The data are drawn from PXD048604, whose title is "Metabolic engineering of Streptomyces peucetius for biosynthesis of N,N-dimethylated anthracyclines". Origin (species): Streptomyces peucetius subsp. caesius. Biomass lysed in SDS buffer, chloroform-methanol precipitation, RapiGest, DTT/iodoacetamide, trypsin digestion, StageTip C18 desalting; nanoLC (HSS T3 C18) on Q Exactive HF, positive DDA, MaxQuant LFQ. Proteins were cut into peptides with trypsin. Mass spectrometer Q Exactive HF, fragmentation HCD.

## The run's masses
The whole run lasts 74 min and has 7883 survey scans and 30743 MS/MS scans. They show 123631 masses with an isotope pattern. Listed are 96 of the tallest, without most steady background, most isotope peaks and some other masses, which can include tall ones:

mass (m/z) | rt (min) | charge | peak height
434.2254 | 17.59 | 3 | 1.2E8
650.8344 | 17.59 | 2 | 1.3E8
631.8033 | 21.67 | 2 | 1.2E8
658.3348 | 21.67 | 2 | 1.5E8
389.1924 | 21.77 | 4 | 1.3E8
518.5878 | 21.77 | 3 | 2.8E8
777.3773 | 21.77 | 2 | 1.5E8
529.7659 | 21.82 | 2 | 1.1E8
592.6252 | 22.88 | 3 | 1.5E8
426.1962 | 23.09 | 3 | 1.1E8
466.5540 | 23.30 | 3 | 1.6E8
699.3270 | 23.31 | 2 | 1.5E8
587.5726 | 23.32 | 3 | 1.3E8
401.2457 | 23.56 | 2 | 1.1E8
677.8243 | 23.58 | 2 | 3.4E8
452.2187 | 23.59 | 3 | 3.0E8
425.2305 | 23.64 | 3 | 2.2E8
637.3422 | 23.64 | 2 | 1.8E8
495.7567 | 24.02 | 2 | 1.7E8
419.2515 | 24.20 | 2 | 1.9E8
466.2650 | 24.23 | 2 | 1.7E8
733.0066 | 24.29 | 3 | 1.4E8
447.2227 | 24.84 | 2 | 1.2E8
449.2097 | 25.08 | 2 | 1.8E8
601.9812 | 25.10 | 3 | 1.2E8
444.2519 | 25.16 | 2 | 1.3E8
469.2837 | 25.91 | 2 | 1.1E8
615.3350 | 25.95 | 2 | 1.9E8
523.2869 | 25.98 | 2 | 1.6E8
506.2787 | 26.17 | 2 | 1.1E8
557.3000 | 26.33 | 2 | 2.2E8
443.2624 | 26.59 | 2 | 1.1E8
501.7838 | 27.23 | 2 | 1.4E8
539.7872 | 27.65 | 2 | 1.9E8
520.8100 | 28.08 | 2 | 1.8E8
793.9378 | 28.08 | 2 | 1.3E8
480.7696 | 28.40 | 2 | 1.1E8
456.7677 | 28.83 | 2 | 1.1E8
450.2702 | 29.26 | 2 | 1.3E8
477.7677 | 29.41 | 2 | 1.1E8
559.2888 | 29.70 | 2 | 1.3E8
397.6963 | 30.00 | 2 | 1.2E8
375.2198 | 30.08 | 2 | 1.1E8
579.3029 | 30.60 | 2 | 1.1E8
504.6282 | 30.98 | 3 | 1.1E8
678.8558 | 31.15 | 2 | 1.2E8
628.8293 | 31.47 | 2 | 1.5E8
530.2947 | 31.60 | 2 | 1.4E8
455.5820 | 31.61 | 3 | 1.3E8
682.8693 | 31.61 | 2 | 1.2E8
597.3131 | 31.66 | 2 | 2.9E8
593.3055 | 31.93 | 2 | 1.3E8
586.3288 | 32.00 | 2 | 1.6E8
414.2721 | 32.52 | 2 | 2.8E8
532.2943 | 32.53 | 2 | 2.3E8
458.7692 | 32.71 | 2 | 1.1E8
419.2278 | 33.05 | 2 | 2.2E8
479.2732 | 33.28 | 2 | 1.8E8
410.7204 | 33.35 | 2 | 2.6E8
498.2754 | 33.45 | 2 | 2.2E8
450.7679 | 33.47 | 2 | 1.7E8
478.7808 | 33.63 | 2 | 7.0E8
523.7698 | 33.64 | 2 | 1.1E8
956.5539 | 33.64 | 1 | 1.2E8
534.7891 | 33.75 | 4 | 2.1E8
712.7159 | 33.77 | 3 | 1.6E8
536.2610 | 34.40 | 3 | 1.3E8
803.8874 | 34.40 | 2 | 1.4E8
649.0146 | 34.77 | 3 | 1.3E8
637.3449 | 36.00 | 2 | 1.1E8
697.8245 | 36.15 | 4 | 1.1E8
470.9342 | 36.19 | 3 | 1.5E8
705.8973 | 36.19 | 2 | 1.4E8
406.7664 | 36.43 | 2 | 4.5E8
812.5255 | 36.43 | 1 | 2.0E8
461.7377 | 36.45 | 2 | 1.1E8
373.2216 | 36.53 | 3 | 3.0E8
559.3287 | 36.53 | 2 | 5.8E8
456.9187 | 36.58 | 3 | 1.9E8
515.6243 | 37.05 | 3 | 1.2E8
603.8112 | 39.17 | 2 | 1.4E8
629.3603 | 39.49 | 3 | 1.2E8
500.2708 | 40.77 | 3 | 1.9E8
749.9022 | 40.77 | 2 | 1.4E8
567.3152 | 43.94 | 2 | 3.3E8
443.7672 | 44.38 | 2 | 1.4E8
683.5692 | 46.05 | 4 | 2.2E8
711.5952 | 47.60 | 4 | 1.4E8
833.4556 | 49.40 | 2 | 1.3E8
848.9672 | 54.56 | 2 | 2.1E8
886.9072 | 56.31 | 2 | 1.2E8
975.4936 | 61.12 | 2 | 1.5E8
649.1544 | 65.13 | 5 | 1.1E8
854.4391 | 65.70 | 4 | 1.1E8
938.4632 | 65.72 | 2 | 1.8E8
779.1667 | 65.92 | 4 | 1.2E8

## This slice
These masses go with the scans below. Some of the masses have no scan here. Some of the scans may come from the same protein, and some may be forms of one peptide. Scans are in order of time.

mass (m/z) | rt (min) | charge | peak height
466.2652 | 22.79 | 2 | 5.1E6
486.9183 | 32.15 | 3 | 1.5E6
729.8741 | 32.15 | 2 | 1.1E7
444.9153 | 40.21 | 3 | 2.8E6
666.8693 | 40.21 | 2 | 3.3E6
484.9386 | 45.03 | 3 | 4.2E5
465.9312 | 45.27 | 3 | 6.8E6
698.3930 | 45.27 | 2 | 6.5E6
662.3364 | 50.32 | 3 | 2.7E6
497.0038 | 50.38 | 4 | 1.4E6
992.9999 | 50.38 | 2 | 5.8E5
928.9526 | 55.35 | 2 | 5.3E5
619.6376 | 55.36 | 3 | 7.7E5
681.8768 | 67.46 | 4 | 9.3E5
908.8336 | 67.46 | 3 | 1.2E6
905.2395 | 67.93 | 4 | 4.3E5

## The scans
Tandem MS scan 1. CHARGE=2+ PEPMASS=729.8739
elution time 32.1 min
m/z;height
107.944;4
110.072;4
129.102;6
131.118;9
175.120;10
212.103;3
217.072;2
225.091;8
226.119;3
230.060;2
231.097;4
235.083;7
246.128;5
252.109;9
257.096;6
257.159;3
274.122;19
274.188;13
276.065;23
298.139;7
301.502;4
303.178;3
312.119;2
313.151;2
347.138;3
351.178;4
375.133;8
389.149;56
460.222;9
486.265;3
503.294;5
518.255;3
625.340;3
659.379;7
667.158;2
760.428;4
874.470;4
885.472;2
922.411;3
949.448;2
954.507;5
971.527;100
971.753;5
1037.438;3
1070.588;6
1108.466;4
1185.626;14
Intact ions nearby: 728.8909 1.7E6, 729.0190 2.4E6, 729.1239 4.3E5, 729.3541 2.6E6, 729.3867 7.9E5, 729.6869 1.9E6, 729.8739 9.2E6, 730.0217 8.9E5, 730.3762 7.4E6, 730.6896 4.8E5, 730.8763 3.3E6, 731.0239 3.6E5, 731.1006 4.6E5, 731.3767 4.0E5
Peak labels: 175.120 y1 | 212.103 internal PN | 246.128 a2 | 274.122 b2 | 276.065 internal C[+57.0215]D | 303.178 y2 | 313.151 internal PNT | 375.133 internal C[+57.0215]DV | 389.149 b3 | 486.265 y9 2+ | 503.294 y4 | 659.379 y6 | 760.428 y7 | 874.470 y8 | 954.507 y9-NH3 | 971.527 y9 | 1070.588 y10 | 1185.626 y11
Best candidate: IC[+57.0215]DVPNTGVTVQR
Est. probability: 0.99
Also possible: none in contention
Protein: Inositol-3-phosphate synthase (OGH68_18540, A0ABY6I8E6)
Another precursor seems to contribute: NHVLEQLDKADSTTDEDVR, charge 3, m/z 729.02; its peaks: 252.109 b2 | 274.188 y2 | 351.178 b3 | 518.255 y4 | 922.411 y8 | 1037.438 y9

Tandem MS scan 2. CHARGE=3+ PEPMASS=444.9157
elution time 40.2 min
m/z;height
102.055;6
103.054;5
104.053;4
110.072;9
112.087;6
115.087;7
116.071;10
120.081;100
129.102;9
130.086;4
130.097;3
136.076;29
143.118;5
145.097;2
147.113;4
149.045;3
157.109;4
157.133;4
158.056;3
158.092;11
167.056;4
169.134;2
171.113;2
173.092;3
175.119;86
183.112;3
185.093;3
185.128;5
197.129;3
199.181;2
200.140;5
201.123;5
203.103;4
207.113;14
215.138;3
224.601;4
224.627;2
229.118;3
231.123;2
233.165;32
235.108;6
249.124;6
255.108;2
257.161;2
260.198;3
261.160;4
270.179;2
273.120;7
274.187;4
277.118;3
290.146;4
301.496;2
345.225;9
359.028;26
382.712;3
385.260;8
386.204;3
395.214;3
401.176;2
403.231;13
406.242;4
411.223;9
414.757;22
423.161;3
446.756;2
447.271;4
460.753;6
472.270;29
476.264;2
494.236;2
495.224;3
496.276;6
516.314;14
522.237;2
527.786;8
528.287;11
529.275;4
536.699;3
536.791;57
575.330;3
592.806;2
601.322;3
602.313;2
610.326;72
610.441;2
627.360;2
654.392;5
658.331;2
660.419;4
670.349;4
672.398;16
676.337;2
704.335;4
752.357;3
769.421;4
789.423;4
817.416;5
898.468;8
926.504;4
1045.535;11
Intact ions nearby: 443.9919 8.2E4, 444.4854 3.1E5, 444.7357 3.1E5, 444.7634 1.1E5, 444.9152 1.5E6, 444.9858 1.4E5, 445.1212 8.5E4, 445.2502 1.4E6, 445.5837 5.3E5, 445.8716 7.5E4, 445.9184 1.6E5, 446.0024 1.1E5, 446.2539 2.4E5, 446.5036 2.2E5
Peak labels: 102.055 immonium E | 112.087 immonium R-NH3 | 120.081 immonium F | 157.109 y1-H2O | 158.092 y1-NH3 | 175.119 y1 | 201.123 internal LD-CO | 229.118 internal LD | 233.165 a2 | 249.124 internal FE-CO | 261.160 b2 | 270.179 internal GVI | 273.120 y2-NH3 | 277.118 internal FE | 290.146 y2 | 386.204 y3-NH3 | 401.176 internal EDR | 403.231 y3 | 406.242 y7-NH3 2+ | 414.757 y7 2+ | 472.270 y8 2+ | 516.314 y4 | 527.786 y9-H2O 2+ | 528.287 y9-H2O 2+ 13C | 536.791 y9 2+ | 601.322 y10-H2O 2+ | 610.326 y10 2+ | 654.392 y6-H2O | 672.398 y6 | 789.423 a7 | 817.416 b7 | 926.504 y8-NH3
Best candidate: LFEDRGVILDR
Est. probability: 0.99
Also possible: none in contention
Protein: Inositol-3-phosphate synthase (OGH68_18540, A0ABY6I8E6)

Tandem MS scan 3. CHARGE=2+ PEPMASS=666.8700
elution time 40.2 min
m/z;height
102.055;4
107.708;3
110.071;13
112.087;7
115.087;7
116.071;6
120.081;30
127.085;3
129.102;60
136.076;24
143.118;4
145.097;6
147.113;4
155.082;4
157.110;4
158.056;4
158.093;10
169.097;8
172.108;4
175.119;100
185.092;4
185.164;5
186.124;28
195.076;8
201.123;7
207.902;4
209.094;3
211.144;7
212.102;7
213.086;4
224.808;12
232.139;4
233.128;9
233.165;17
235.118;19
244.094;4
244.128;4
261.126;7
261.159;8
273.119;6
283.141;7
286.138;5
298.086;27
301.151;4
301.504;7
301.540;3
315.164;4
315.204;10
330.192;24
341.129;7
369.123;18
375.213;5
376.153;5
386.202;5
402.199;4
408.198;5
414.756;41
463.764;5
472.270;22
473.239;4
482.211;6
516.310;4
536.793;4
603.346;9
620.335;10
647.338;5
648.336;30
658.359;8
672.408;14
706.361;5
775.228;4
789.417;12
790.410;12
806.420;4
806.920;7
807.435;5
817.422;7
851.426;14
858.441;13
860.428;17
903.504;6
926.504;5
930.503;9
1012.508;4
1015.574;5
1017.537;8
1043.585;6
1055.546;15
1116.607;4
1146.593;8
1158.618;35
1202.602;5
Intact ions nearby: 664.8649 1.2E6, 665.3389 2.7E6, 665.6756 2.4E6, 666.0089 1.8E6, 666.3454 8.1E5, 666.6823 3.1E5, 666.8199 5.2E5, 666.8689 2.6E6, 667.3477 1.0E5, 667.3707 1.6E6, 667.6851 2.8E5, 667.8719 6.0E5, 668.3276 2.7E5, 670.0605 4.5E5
The same neutral mass as scan 2, in a different charge state and at about the same time. The peaks in common include scan 2's b2, b7, y1, y4, y6, y7 2+, y8 2+ and y9 2+.
Peak labels: 102.055 immonium E | 112.087 immonium R-NH3 | 120.081 immonium F | 157.110 y1-H2O | 158.093 y1-NH3 | 175.119 y1 | 233.165 a2 | 261.159 b2 | 273.119 y2-NH3 | 386.202 y3-NH3 | 414.756 y7 2+ | 463.764 y8-NH3 2+ | 472.270 y8 2+ | 516.310 y4 | 536.793 y9 2+ | 658.359 parent-NH3 2+ | 672.408 y6 | 817.422 b7 | 926.504 y8-NH3 | 930.503 b8 | 1043.585 b9 | 1055.546 y9-NH3 | 1158.618 b10 | 1202.602 y10-NH3
Best candidate: LFEDRGVILDR
Est. probability: 0.99
Also possible: none in contention
Protein: Inositol-3-phosphate synthase (OGH68_18540, A0ABY6I8E6)

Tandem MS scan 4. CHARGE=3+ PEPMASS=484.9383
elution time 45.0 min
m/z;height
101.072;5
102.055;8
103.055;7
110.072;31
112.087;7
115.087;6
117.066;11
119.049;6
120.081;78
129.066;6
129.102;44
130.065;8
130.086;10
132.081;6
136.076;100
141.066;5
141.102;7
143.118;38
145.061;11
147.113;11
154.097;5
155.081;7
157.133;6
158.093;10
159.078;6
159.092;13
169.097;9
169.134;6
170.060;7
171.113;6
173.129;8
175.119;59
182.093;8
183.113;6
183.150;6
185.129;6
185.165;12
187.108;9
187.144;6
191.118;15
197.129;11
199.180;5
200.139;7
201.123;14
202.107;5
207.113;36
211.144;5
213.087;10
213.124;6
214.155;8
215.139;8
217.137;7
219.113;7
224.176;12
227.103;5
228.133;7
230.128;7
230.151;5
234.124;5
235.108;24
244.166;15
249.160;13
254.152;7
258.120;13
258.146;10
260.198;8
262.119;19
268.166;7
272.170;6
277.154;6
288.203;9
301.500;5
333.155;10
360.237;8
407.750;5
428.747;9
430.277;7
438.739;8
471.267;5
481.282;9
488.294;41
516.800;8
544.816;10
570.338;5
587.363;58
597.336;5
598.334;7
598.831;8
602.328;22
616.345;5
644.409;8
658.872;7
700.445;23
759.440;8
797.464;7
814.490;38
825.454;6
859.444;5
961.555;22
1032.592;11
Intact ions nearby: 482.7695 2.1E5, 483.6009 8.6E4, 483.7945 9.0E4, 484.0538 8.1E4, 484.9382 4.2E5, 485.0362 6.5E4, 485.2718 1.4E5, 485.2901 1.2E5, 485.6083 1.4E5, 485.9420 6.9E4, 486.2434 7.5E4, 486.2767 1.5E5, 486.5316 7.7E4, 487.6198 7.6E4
Peak labels: 101.072 immonium Q | 112.087 immonium R-NH3 | 117.066 a2 | 120.081 immonium F | 136.076 immonium Y | 143.118 internal GI-CO | 145.061 b2 | 158.093 y1-NH3 | 171.113 internal GI | 175.119 y1 | 191.118 internal AF-CO | 200.139 internal NL-CO | 207.113 internal YA-CO | 219.113 internal AF | 228.133 internal NL | 230.151 a3 | 234.124 internal FN-CO | 235.108 internal YA | 249.160 internal IY-CO | 258.146 b3 | 262.119 internal FN | 277.154 internal IY | 333.155 internal AFN | 360.237 y2 | 407.750 y6 2+ | 471.267 y3-NH3 | 481.282 y7 2+ | 488.294 y3 | 516.800 y8 2+ | 570.338 y4-NH3 | 587.363 y4 | 598.334 y9 2+ | 598.831 y9 2+ 13C | 700.445 y5 | 797.464 y6-NH3 | 814.490 y6 | 961.555 y7 | 1032.592 y8
Best candidate: SGIYAFNLVQK[+57.0215]R
Est. probability: 0.90
Also possible: none in contention

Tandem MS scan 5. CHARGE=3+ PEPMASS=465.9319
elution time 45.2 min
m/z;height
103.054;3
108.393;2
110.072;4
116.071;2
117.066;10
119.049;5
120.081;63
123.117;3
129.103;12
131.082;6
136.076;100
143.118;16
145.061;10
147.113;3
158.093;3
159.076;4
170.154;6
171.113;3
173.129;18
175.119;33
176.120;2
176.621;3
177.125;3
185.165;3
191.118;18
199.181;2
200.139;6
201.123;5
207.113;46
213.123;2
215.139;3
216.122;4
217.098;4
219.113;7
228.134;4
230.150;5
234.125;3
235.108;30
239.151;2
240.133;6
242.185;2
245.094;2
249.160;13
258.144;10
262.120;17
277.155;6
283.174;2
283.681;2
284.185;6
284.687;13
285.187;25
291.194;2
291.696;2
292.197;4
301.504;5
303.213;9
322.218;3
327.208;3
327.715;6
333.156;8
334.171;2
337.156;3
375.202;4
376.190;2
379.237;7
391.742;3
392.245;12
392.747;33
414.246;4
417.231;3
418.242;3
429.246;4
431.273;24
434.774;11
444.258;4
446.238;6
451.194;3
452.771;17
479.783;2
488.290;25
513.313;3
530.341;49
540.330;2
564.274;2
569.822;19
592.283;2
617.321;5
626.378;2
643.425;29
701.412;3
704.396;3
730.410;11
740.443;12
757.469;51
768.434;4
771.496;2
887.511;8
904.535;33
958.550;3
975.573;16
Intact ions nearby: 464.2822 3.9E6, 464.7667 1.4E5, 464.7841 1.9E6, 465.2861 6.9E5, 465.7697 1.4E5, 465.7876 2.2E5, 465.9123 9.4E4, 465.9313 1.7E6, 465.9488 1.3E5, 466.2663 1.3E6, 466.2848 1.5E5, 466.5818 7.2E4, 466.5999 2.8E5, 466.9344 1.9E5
Compared with scan 4, this peptide measures about 57.02 Da lighter. Recurring here: scan 4's b2, b3 and y1. Moved by the same mass: scan 4's y2 to 303.213, y3 to 431.273, y4 to 530.341, y5 to 643.425, y6 to 757.469.
Peak labels: 117.066 a2 | 120.081 immonium F | 136.076 immonium Y | 143.118 internal GI-CO | 145.061 b2 | 158.093 y1-NH3 | 171.113 internal GI | 175.119 y1 | 191.118 internal AF-CO | 200.139 internal NL-CO | 207.113 internal YA-CO | 219.113 internal AF | 228.134 internal NL | 230.150 a3 | 234.125 internal FN-CO | 235.108 internal YA | 240.133 b3-H2O | 249.160 internal IY-CO | 258.144 b3 | 262.120 internal FN | 277.155 internal IY | 303.213 y2 | 322.218 y5 2+ | 333.156 internal AFN | 375.202 internal FNL | 379.237 y6 2+ | 414.246 y3-NH3 | 431.273 y3 | 444.258 y7-NH3 2+ | 446.238 internal AFNL | 452.771 y7 2+ | 488.290 y8 2+ | 513.313 y4-NH3 | 530.341 y4 | 569.822 y9 2+ | 643.425 y5 | 740.443 y6-NH3 | 757.469 y6 | 887.511 y7-NH3 | 904.535 y7 | 958.550 y8-NH3 | 975.573 y8
Best candidate: SGIYAFNLVQKR
Est. probability: 0.99
Also possible: none in contention

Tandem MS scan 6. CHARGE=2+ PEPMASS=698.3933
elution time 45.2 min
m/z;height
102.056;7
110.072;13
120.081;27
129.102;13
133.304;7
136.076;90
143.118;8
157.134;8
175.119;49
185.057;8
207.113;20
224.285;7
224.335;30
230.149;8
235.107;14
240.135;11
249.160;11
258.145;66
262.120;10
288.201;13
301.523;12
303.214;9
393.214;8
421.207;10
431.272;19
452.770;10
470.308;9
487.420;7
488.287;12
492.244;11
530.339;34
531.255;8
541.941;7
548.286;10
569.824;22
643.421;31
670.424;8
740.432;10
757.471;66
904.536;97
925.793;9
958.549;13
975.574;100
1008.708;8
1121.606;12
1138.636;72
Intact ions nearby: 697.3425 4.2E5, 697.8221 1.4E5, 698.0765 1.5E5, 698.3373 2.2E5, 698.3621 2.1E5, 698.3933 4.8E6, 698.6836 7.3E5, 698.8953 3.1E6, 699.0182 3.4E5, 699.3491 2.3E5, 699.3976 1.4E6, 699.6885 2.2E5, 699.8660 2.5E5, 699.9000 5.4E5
The same neutral mass as scan 5, in a different charge state and at about the same time. Shared peaks include scan 5's y4, y5, y6, y7, y7 2+, y8, y8 2+ and y9 2+.
Peak labels: 120.081 immonium F | 136.076 immonium Y | 175.119 y1 | 207.113 internal YA-CO | 230.149 a3 | 235.107 internal YA | 240.135 b3-H2O | 258.145 b3 | 262.120 internal FN | 303.214 y2 | 393.214 a4 | 421.207 b4 | 431.272 y3 | 452.770 y7 2+ | 488.287 y8 2+ | 492.244 b5 | 530.339 y4 | 569.824 y9 2+ | 643.421 y5 | 757.471 y6 | 904.536 y7 | 958.549 y8-NH3 | 975.574 y8 | 1121.606 y9-NH3 | 1138.636 y9
Best candidate: SGIYAFNLVQKR
Est. probability: 0.99
Also possible: none in contention

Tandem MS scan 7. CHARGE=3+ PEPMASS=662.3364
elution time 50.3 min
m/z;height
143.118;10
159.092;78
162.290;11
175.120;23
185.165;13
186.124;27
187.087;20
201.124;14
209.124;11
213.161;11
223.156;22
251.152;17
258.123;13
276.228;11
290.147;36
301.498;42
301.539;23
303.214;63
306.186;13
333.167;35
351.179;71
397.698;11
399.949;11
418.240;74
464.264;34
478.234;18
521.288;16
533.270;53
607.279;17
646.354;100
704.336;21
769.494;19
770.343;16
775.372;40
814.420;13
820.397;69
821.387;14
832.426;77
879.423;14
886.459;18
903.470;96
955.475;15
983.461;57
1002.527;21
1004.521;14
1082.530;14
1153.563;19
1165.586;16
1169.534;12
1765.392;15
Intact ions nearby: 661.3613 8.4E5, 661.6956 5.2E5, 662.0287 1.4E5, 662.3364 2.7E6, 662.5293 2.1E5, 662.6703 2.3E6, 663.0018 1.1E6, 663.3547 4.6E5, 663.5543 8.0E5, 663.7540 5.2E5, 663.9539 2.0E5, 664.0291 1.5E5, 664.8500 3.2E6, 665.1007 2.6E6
Peak labels: 159.092 immonium W | 186.124 a2 | 223.156 internal HI-CO | 251.152 internal HI | 258.123 internal AW | 303.214 y2 | 333.167 b3-H2O | 351.179 b3 | 418.240 y3 | 464.264 b4 | 521.288 b5 | 533.270 y4 | 646.354 y5 | 775.372 b14-H2O 2+ | 814.420 y6-H2O | 820.397 b8 | 832.426 y6 | 886.459 y15 2+ | 903.470 y7 | 983.461 b9 | 1002.527 y8 | 1082.530 b10 | 1153.563 b11 | 1165.586 y9
Best candidate: NVHIGPSDYVAWLDDRK
Est. probability: 0.99
Also possible: none in contention
Protein: Inositol-3-phosphate synthase (OGH68_18540, A0ABY6I8E6)

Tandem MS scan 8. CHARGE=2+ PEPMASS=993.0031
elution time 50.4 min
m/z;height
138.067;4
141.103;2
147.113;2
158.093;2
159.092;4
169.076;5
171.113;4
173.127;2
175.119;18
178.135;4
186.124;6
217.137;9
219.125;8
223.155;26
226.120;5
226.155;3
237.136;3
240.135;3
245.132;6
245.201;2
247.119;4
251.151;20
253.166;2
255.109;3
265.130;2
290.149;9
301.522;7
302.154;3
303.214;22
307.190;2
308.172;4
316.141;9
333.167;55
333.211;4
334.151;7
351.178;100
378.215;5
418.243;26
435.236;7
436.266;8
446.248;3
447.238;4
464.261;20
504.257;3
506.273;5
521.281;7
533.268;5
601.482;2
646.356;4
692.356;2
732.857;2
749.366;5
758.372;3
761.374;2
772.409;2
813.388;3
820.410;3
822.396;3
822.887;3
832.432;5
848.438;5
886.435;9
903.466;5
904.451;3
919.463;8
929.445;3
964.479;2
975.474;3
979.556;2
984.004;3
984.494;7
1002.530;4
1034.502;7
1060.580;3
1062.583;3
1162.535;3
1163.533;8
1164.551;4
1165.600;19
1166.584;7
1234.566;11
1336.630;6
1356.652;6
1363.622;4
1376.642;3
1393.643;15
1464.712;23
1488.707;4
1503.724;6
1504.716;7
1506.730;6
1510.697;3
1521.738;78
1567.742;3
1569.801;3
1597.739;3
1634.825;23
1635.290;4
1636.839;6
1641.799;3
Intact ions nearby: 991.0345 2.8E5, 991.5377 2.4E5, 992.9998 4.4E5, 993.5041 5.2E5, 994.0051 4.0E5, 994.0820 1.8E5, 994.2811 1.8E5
The same neutral mass as scan 7, in a different charge state and at about the same time. Recurring here: that scan's y2, y3, y4, y5, y6, y7, y8 and y9.
Peak labels: 147.113 y1 | 159.092 immonium W | 171.113 internal IG | 186.124 a2 | 223.155 internal HI-CO | 237.136 internal VH | 251.151 internal HI | 303.214 y2 | 308.172 internal HIG | 333.167 b3-H2O | 334.151 b3-NH3 | 351.178 b3 | 418.243 y3 | 436.266 a4 | 446.248 b4-H2O | 447.238 b4-NH3 | 464.261 b4 | 504.257 b5-NH3 | 521.281 b5 | 533.268 y4 | 646.356 y5 | 732.857 y12 2+ | 761.374 y13 2+ | 820.410 b8 | 832.432 y6 | 886.435 y15 2+ | 903.466 y7 | 984.004 parent-H2O 2+ | 984.494 parent-NH3 2+ | 1002.530 y8 | 1165.600 y9 | 1464.712 y12 | 1503.724 y13-H2O | 1504.716 y13-NH3 | 1521.738 y13 | 1567.742 b14 | 1634.825 y14
Best candidate: NVHIGPSDYVAWLDDRK
Est. probability: 0.99
Also possible: none in contention
Protein: Inositol-3-phosphate synthase (OGH68_18540, A0ABY6I8E6)

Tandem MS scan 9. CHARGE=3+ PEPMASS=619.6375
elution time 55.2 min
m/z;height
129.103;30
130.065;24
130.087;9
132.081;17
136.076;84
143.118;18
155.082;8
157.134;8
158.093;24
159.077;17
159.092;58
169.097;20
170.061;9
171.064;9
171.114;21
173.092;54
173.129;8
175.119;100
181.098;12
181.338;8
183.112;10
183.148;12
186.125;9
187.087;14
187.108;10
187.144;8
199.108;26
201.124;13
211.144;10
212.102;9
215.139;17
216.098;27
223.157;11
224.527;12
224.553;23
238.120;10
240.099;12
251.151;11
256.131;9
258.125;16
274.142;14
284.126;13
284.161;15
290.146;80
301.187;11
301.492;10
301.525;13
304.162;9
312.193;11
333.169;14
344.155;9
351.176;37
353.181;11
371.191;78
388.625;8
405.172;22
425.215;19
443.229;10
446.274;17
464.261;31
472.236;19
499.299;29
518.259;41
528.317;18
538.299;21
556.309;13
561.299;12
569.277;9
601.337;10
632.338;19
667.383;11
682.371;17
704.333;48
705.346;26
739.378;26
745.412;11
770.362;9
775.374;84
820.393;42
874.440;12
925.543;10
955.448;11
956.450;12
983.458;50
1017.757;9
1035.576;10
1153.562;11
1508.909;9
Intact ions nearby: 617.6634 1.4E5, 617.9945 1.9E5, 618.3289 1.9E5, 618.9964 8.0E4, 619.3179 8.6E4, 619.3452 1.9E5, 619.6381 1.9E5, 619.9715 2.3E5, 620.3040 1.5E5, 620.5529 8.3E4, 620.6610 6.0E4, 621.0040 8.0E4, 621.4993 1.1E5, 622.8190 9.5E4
Compared with scan 7, the neutral mass is about 128.10 Da lighter. Recurring here: that scan's b3, b4, b8, b9 and b11. Moved by the same mass: scan 7's y2 to 175.119 (y1 here), y3 to 290.146 (y2 here), y4 to 405.172 (y3 here), y5 to 518.259 (y4 here), y6 to 704.333 (y5 here).
Peak labels: 136.076 immonium Y | 143.118 internal IG-CO | 155.082 internal GP | 158.093 y1-NH3 | 159.092 immonium W | 171.114 internal IG | 175.119 y1 | 186.125 a2 | 223.157 internal HI-CO | 251.151 internal HI | 258.125 internal AW | 290.146 y2 | 333.169 b3-H2O | 344.155 y5-NH3 2+ | 351.176 b3 | 353.181 b7 2+ | 405.172 y3 | 464.261 b4 | 518.259 y4 | 704.333 y5 | 775.374 y6 | 820.393 b8 | 874.440 y7 | 983.458 b9 | 1153.562 b11
Best candidate: NVHIGPSDYVAWLDDR
Est. probability: 0.99
Also possible: none in contention
Protein: Inositol-3-phosphate synthase (OGH68_18540, A0ABY6I8E6)

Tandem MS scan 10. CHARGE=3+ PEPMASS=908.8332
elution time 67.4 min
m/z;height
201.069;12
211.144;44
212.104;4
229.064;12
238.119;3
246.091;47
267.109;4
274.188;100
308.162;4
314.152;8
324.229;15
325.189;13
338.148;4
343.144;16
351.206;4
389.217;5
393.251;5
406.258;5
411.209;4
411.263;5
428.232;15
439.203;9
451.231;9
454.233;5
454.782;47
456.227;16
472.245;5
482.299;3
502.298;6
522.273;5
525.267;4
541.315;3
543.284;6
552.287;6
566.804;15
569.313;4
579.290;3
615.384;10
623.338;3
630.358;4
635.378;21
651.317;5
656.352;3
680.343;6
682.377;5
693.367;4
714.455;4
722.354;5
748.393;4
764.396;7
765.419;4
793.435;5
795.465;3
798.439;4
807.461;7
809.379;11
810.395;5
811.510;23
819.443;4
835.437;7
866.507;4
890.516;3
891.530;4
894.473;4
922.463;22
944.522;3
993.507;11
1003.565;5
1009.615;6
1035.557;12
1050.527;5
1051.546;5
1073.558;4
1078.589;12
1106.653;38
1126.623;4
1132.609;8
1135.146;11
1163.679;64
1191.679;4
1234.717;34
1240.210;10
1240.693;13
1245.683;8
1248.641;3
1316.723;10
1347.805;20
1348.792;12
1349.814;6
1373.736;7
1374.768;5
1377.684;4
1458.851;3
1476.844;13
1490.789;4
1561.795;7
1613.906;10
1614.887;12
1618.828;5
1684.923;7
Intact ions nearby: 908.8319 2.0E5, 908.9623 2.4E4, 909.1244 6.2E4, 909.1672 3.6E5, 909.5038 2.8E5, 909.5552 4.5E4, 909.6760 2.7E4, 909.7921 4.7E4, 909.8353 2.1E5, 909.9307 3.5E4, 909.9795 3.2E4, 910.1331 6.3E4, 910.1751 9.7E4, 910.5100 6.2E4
Peak labels: 211.144 internal PI | 212.104 internal NP | 229.064 b2-NH3 | 246.091 b2 | 267.109 internal HE | 274.188 y2 | 324.229 internal PII | 325.189 internal NPI | 338.148 internal AHE | 343.144 b3 | 389.217 y3 | 406.258 y7 2+ | 411.263 internal PIIS | 428.232 a4 | 439.203 b4-NH3 | 451.231 internal ELAH | 454.782 y8 2+ | 456.227 b4 | 482.299 internal PIISA | 502.298 y4 | 541.315 a5 | 552.287 b5-NH3 | 569.313 b5 | 615.384 y5 | 635.378 internal PPVLLD | 656.352 b6 | 680.343 b13-H2O 2+ | 714.455 y6 | 798.439 y15-H2O 2+ | 807.461 y15 2+ | 811.510 y7 | 890.516 y17-H2O 2+ | 891.530 y8-NH3 | 1009.615 y9 | 1078.589 y21 2+ | 1106.653 y10 | 1126.623 y22-NH3 2+ | 1135.146 y22 2+ | 1163.679 y11 | 1191.679 y23 2+ | 1234.717 y12 | 1240.210 y24 2+ | 1248.641 b12 | 1347.805 y13 | 1377.684 b13 | 1458.851 y14-H2O | 1476.844 y14 | 1490.789 b14 | 1561.795 b15 | 1613.906 y15 | 1618.828 b16 | 1684.923 y16
Best candidate: MNPIISAAELAHELAGPTPPVLLDVR
Est. probability: 0.99
Also possible: none in contention

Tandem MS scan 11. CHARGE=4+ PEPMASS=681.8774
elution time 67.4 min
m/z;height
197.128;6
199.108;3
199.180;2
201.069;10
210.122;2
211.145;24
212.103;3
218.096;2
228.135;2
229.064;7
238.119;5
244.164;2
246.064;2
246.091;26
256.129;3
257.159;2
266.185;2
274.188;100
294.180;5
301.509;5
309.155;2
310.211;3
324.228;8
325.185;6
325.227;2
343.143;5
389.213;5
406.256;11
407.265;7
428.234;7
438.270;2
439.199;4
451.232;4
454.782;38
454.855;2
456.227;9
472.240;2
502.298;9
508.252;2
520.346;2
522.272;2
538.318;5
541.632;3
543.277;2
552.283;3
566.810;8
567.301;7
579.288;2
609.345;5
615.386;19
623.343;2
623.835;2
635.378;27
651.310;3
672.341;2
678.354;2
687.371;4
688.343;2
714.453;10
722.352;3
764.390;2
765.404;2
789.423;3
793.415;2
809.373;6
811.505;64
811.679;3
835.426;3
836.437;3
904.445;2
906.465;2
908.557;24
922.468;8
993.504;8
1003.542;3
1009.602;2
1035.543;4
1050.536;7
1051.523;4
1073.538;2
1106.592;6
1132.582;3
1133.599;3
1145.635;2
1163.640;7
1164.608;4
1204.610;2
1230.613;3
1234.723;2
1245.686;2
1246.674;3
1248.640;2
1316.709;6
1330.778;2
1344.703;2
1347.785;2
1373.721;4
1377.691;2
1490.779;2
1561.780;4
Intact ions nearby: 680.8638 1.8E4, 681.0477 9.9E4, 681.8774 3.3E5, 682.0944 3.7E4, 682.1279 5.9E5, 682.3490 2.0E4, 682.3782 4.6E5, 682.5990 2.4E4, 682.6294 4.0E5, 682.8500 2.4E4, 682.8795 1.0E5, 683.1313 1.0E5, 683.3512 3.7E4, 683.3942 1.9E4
The same neutral mass as scan 10, at another charge and at about the same time. Shared peaks include that scan's y5, y6, y7, y7 2+, y8 2+, y9, y12 and y13.
Peak labels: 197.128 internal PV | 199.108 internal PT | 211.145 internal PI | 212.103 internal NP | 218.096 a2 | 229.064 b2-NH3 | 238.119 internal GPT-H2O | 246.091 b2 | 256.129 internal GPT | 257.159 y2-NH3 | 274.188 y2 | 294.180 internal PPV | 310.211 internal PVL | 324.228 internal PII | 325.185 internal NPI | 343.143 b3 | 389.213 y3 | 406.256 y7 2+ | 407.265 internal PPVL | 428.234 a4 | 438.270 internal NPII | 439.199 b4-NH3 | 451.232 internal ELAH | 454.782 y8 2+ | 456.227 b4 | 502.298 y4 | 520.346 internal PPVLL | 552.283 b5-NH3 | 609.345 y12-NH3 2+ | 615.386 y5 | 635.378 internal PPVLLD | 714.453 y6 | 811.505 y7 | 908.557 y8 | 1009.602 y9 | 1234.723 y12 | 1248.640 b12 | 1330.778 y13-NH3 | 1347.785 y13 | 1377.691 b13 | 1490.779 b14
Best candidate: MNPIISAAELAHELAGPTPPVLLDVR
Est. probability: 0.99
Also possible: none in contention

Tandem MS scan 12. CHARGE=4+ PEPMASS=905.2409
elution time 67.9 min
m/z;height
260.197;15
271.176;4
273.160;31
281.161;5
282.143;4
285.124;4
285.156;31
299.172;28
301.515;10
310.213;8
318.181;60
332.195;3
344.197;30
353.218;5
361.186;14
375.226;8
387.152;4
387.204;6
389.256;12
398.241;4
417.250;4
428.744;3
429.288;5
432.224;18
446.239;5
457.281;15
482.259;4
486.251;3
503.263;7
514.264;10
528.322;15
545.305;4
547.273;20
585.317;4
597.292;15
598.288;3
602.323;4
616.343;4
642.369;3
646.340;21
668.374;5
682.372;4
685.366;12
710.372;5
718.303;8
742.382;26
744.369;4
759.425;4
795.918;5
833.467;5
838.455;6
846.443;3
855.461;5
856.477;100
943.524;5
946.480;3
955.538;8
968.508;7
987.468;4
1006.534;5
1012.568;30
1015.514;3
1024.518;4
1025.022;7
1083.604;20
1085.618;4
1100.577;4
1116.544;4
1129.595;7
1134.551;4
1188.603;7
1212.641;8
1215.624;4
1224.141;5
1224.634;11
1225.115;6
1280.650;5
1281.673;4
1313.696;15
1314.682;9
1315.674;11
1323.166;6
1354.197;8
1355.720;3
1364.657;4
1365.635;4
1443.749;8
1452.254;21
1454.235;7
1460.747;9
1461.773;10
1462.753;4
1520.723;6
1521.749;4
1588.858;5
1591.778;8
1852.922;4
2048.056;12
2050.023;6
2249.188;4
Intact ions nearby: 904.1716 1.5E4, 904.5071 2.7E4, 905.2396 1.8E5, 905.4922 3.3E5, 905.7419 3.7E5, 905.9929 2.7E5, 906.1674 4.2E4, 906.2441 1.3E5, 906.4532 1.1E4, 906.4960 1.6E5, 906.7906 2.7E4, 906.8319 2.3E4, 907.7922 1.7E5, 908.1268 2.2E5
Peak labels: 260.197 y2 | 285.156 internal VNA | 299.172 internal NAL | 310.213 internal LPV | 318.181 b3 | 332.195 internal FIA | 344.197 internal PVF | 361.186 internal FVN | 375.226 y3 | 387.152 internal VGDD | 389.256 a4 | 398.241 internal VNAL | 417.250 b4 | 428.744 y8 2+ | 432.224 internal AFVN | 457.281 internal LPVF | 482.259 internal PIVGD | 514.264 b5-NH3 | 528.322 internal PVFIA | 547.273 y5 | 597.292 internal PIVGDD | 602.323 b6 | 646.340 y6 | 759.425 y7 | 838.455 y8-H2O | 856.477 y8 | 955.538 y9 | 968.508 y27 3+ | 1006.534 b19-H2O 2+ | 1012.568 y10 | 1083.604 y11 | 1100.577 y20-H2O 2+ | 1188.603 y22 2+ | 1212.641 y12 | 1215.624 y23-NH3 2+ | 1224.141 y23 2+ | 1224.634 y23 2+ 13C | 1280.650 y24 2+ | 1313.696 y13 | 1323.166 b25-H2O 2+ | 1354.197 y25 2+ | 1443.749 y14-NH3 | 1452.254 y27 2+ | 1460.747 y14 | 1588.858 y15
Best candidate: VAFVNALPVFIAGTKEWADKFTEAGVPIVGDDIK
Est. probability: 0.99
Also possible: none in contention
Protein: Inositol-3-phosphate synthase (OGH68_18540, A0ABY6I8E6)

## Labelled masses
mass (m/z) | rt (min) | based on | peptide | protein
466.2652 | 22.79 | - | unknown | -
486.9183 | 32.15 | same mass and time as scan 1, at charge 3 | IC[+57.0215]DVPNTGVTVQR | Inositol-3-phosphate synthase (A0ABY6I8E6)
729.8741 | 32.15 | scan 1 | IC[+57.0215]DVPNTGVTVQR | Inositol-3-phosphate synthase (A0ABY6I8E6)
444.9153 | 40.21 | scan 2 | LFEDRGVILDR | Inositol-3-phosphate synthase (A0ABY6I8E6)
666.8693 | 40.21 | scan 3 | LFEDRGVILDR | Inositol-3-phosphate synthase (A0ABY6I8E6)
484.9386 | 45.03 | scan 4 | SGIYAFNLVQK[+57.0215]R | -
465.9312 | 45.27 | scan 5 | SGIYAFNLVQKR | -
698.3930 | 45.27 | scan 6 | SGIYAFNLVQKR | -
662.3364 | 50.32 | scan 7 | NVHIGPSDYVAWLDDRK | Inositol-3-phosphate synthase (A0ABY6I8E6)
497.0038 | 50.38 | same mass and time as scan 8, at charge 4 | NVHIGPSDYVAWLDDRK | Inositol-3-phosphate synthase (A0ABY6I8E6)
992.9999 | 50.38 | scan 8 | NVHIGPSDYVAWLDDRK | Inositol-3-phosphate synthase (A0ABY6I8E6)
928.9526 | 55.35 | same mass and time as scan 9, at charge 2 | NVHIGPSDYVAWLDDR | Inositol-3-phosphate synthase (A0ABY6I8E6)
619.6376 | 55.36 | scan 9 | NVHIGPSDYVAWLDDR | Inositol-3-phosphate synthase (A0ABY6I8E6)
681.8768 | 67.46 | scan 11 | MNPIISAAELAHELAGPTPPVLLDVR | -
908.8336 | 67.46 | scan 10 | MNPIISAAELAHELAGPTPPVLLDVR | -
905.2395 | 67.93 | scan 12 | VAFVNALPVFIAGTKEWADKFTEAGVPIVGDDIK | Inositol-3-phosphate synthase (A0ABY6I8E6)

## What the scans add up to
- Scans 1, 2, 3, 7, 8, 9 and 12: 5 peptides of Inositol-3-phosphate synthase (OGH68_18540, A0ABY6I8E6). These scans cover residues 81-93, 154-187, 202-212 and 257-273 of its 360 residues.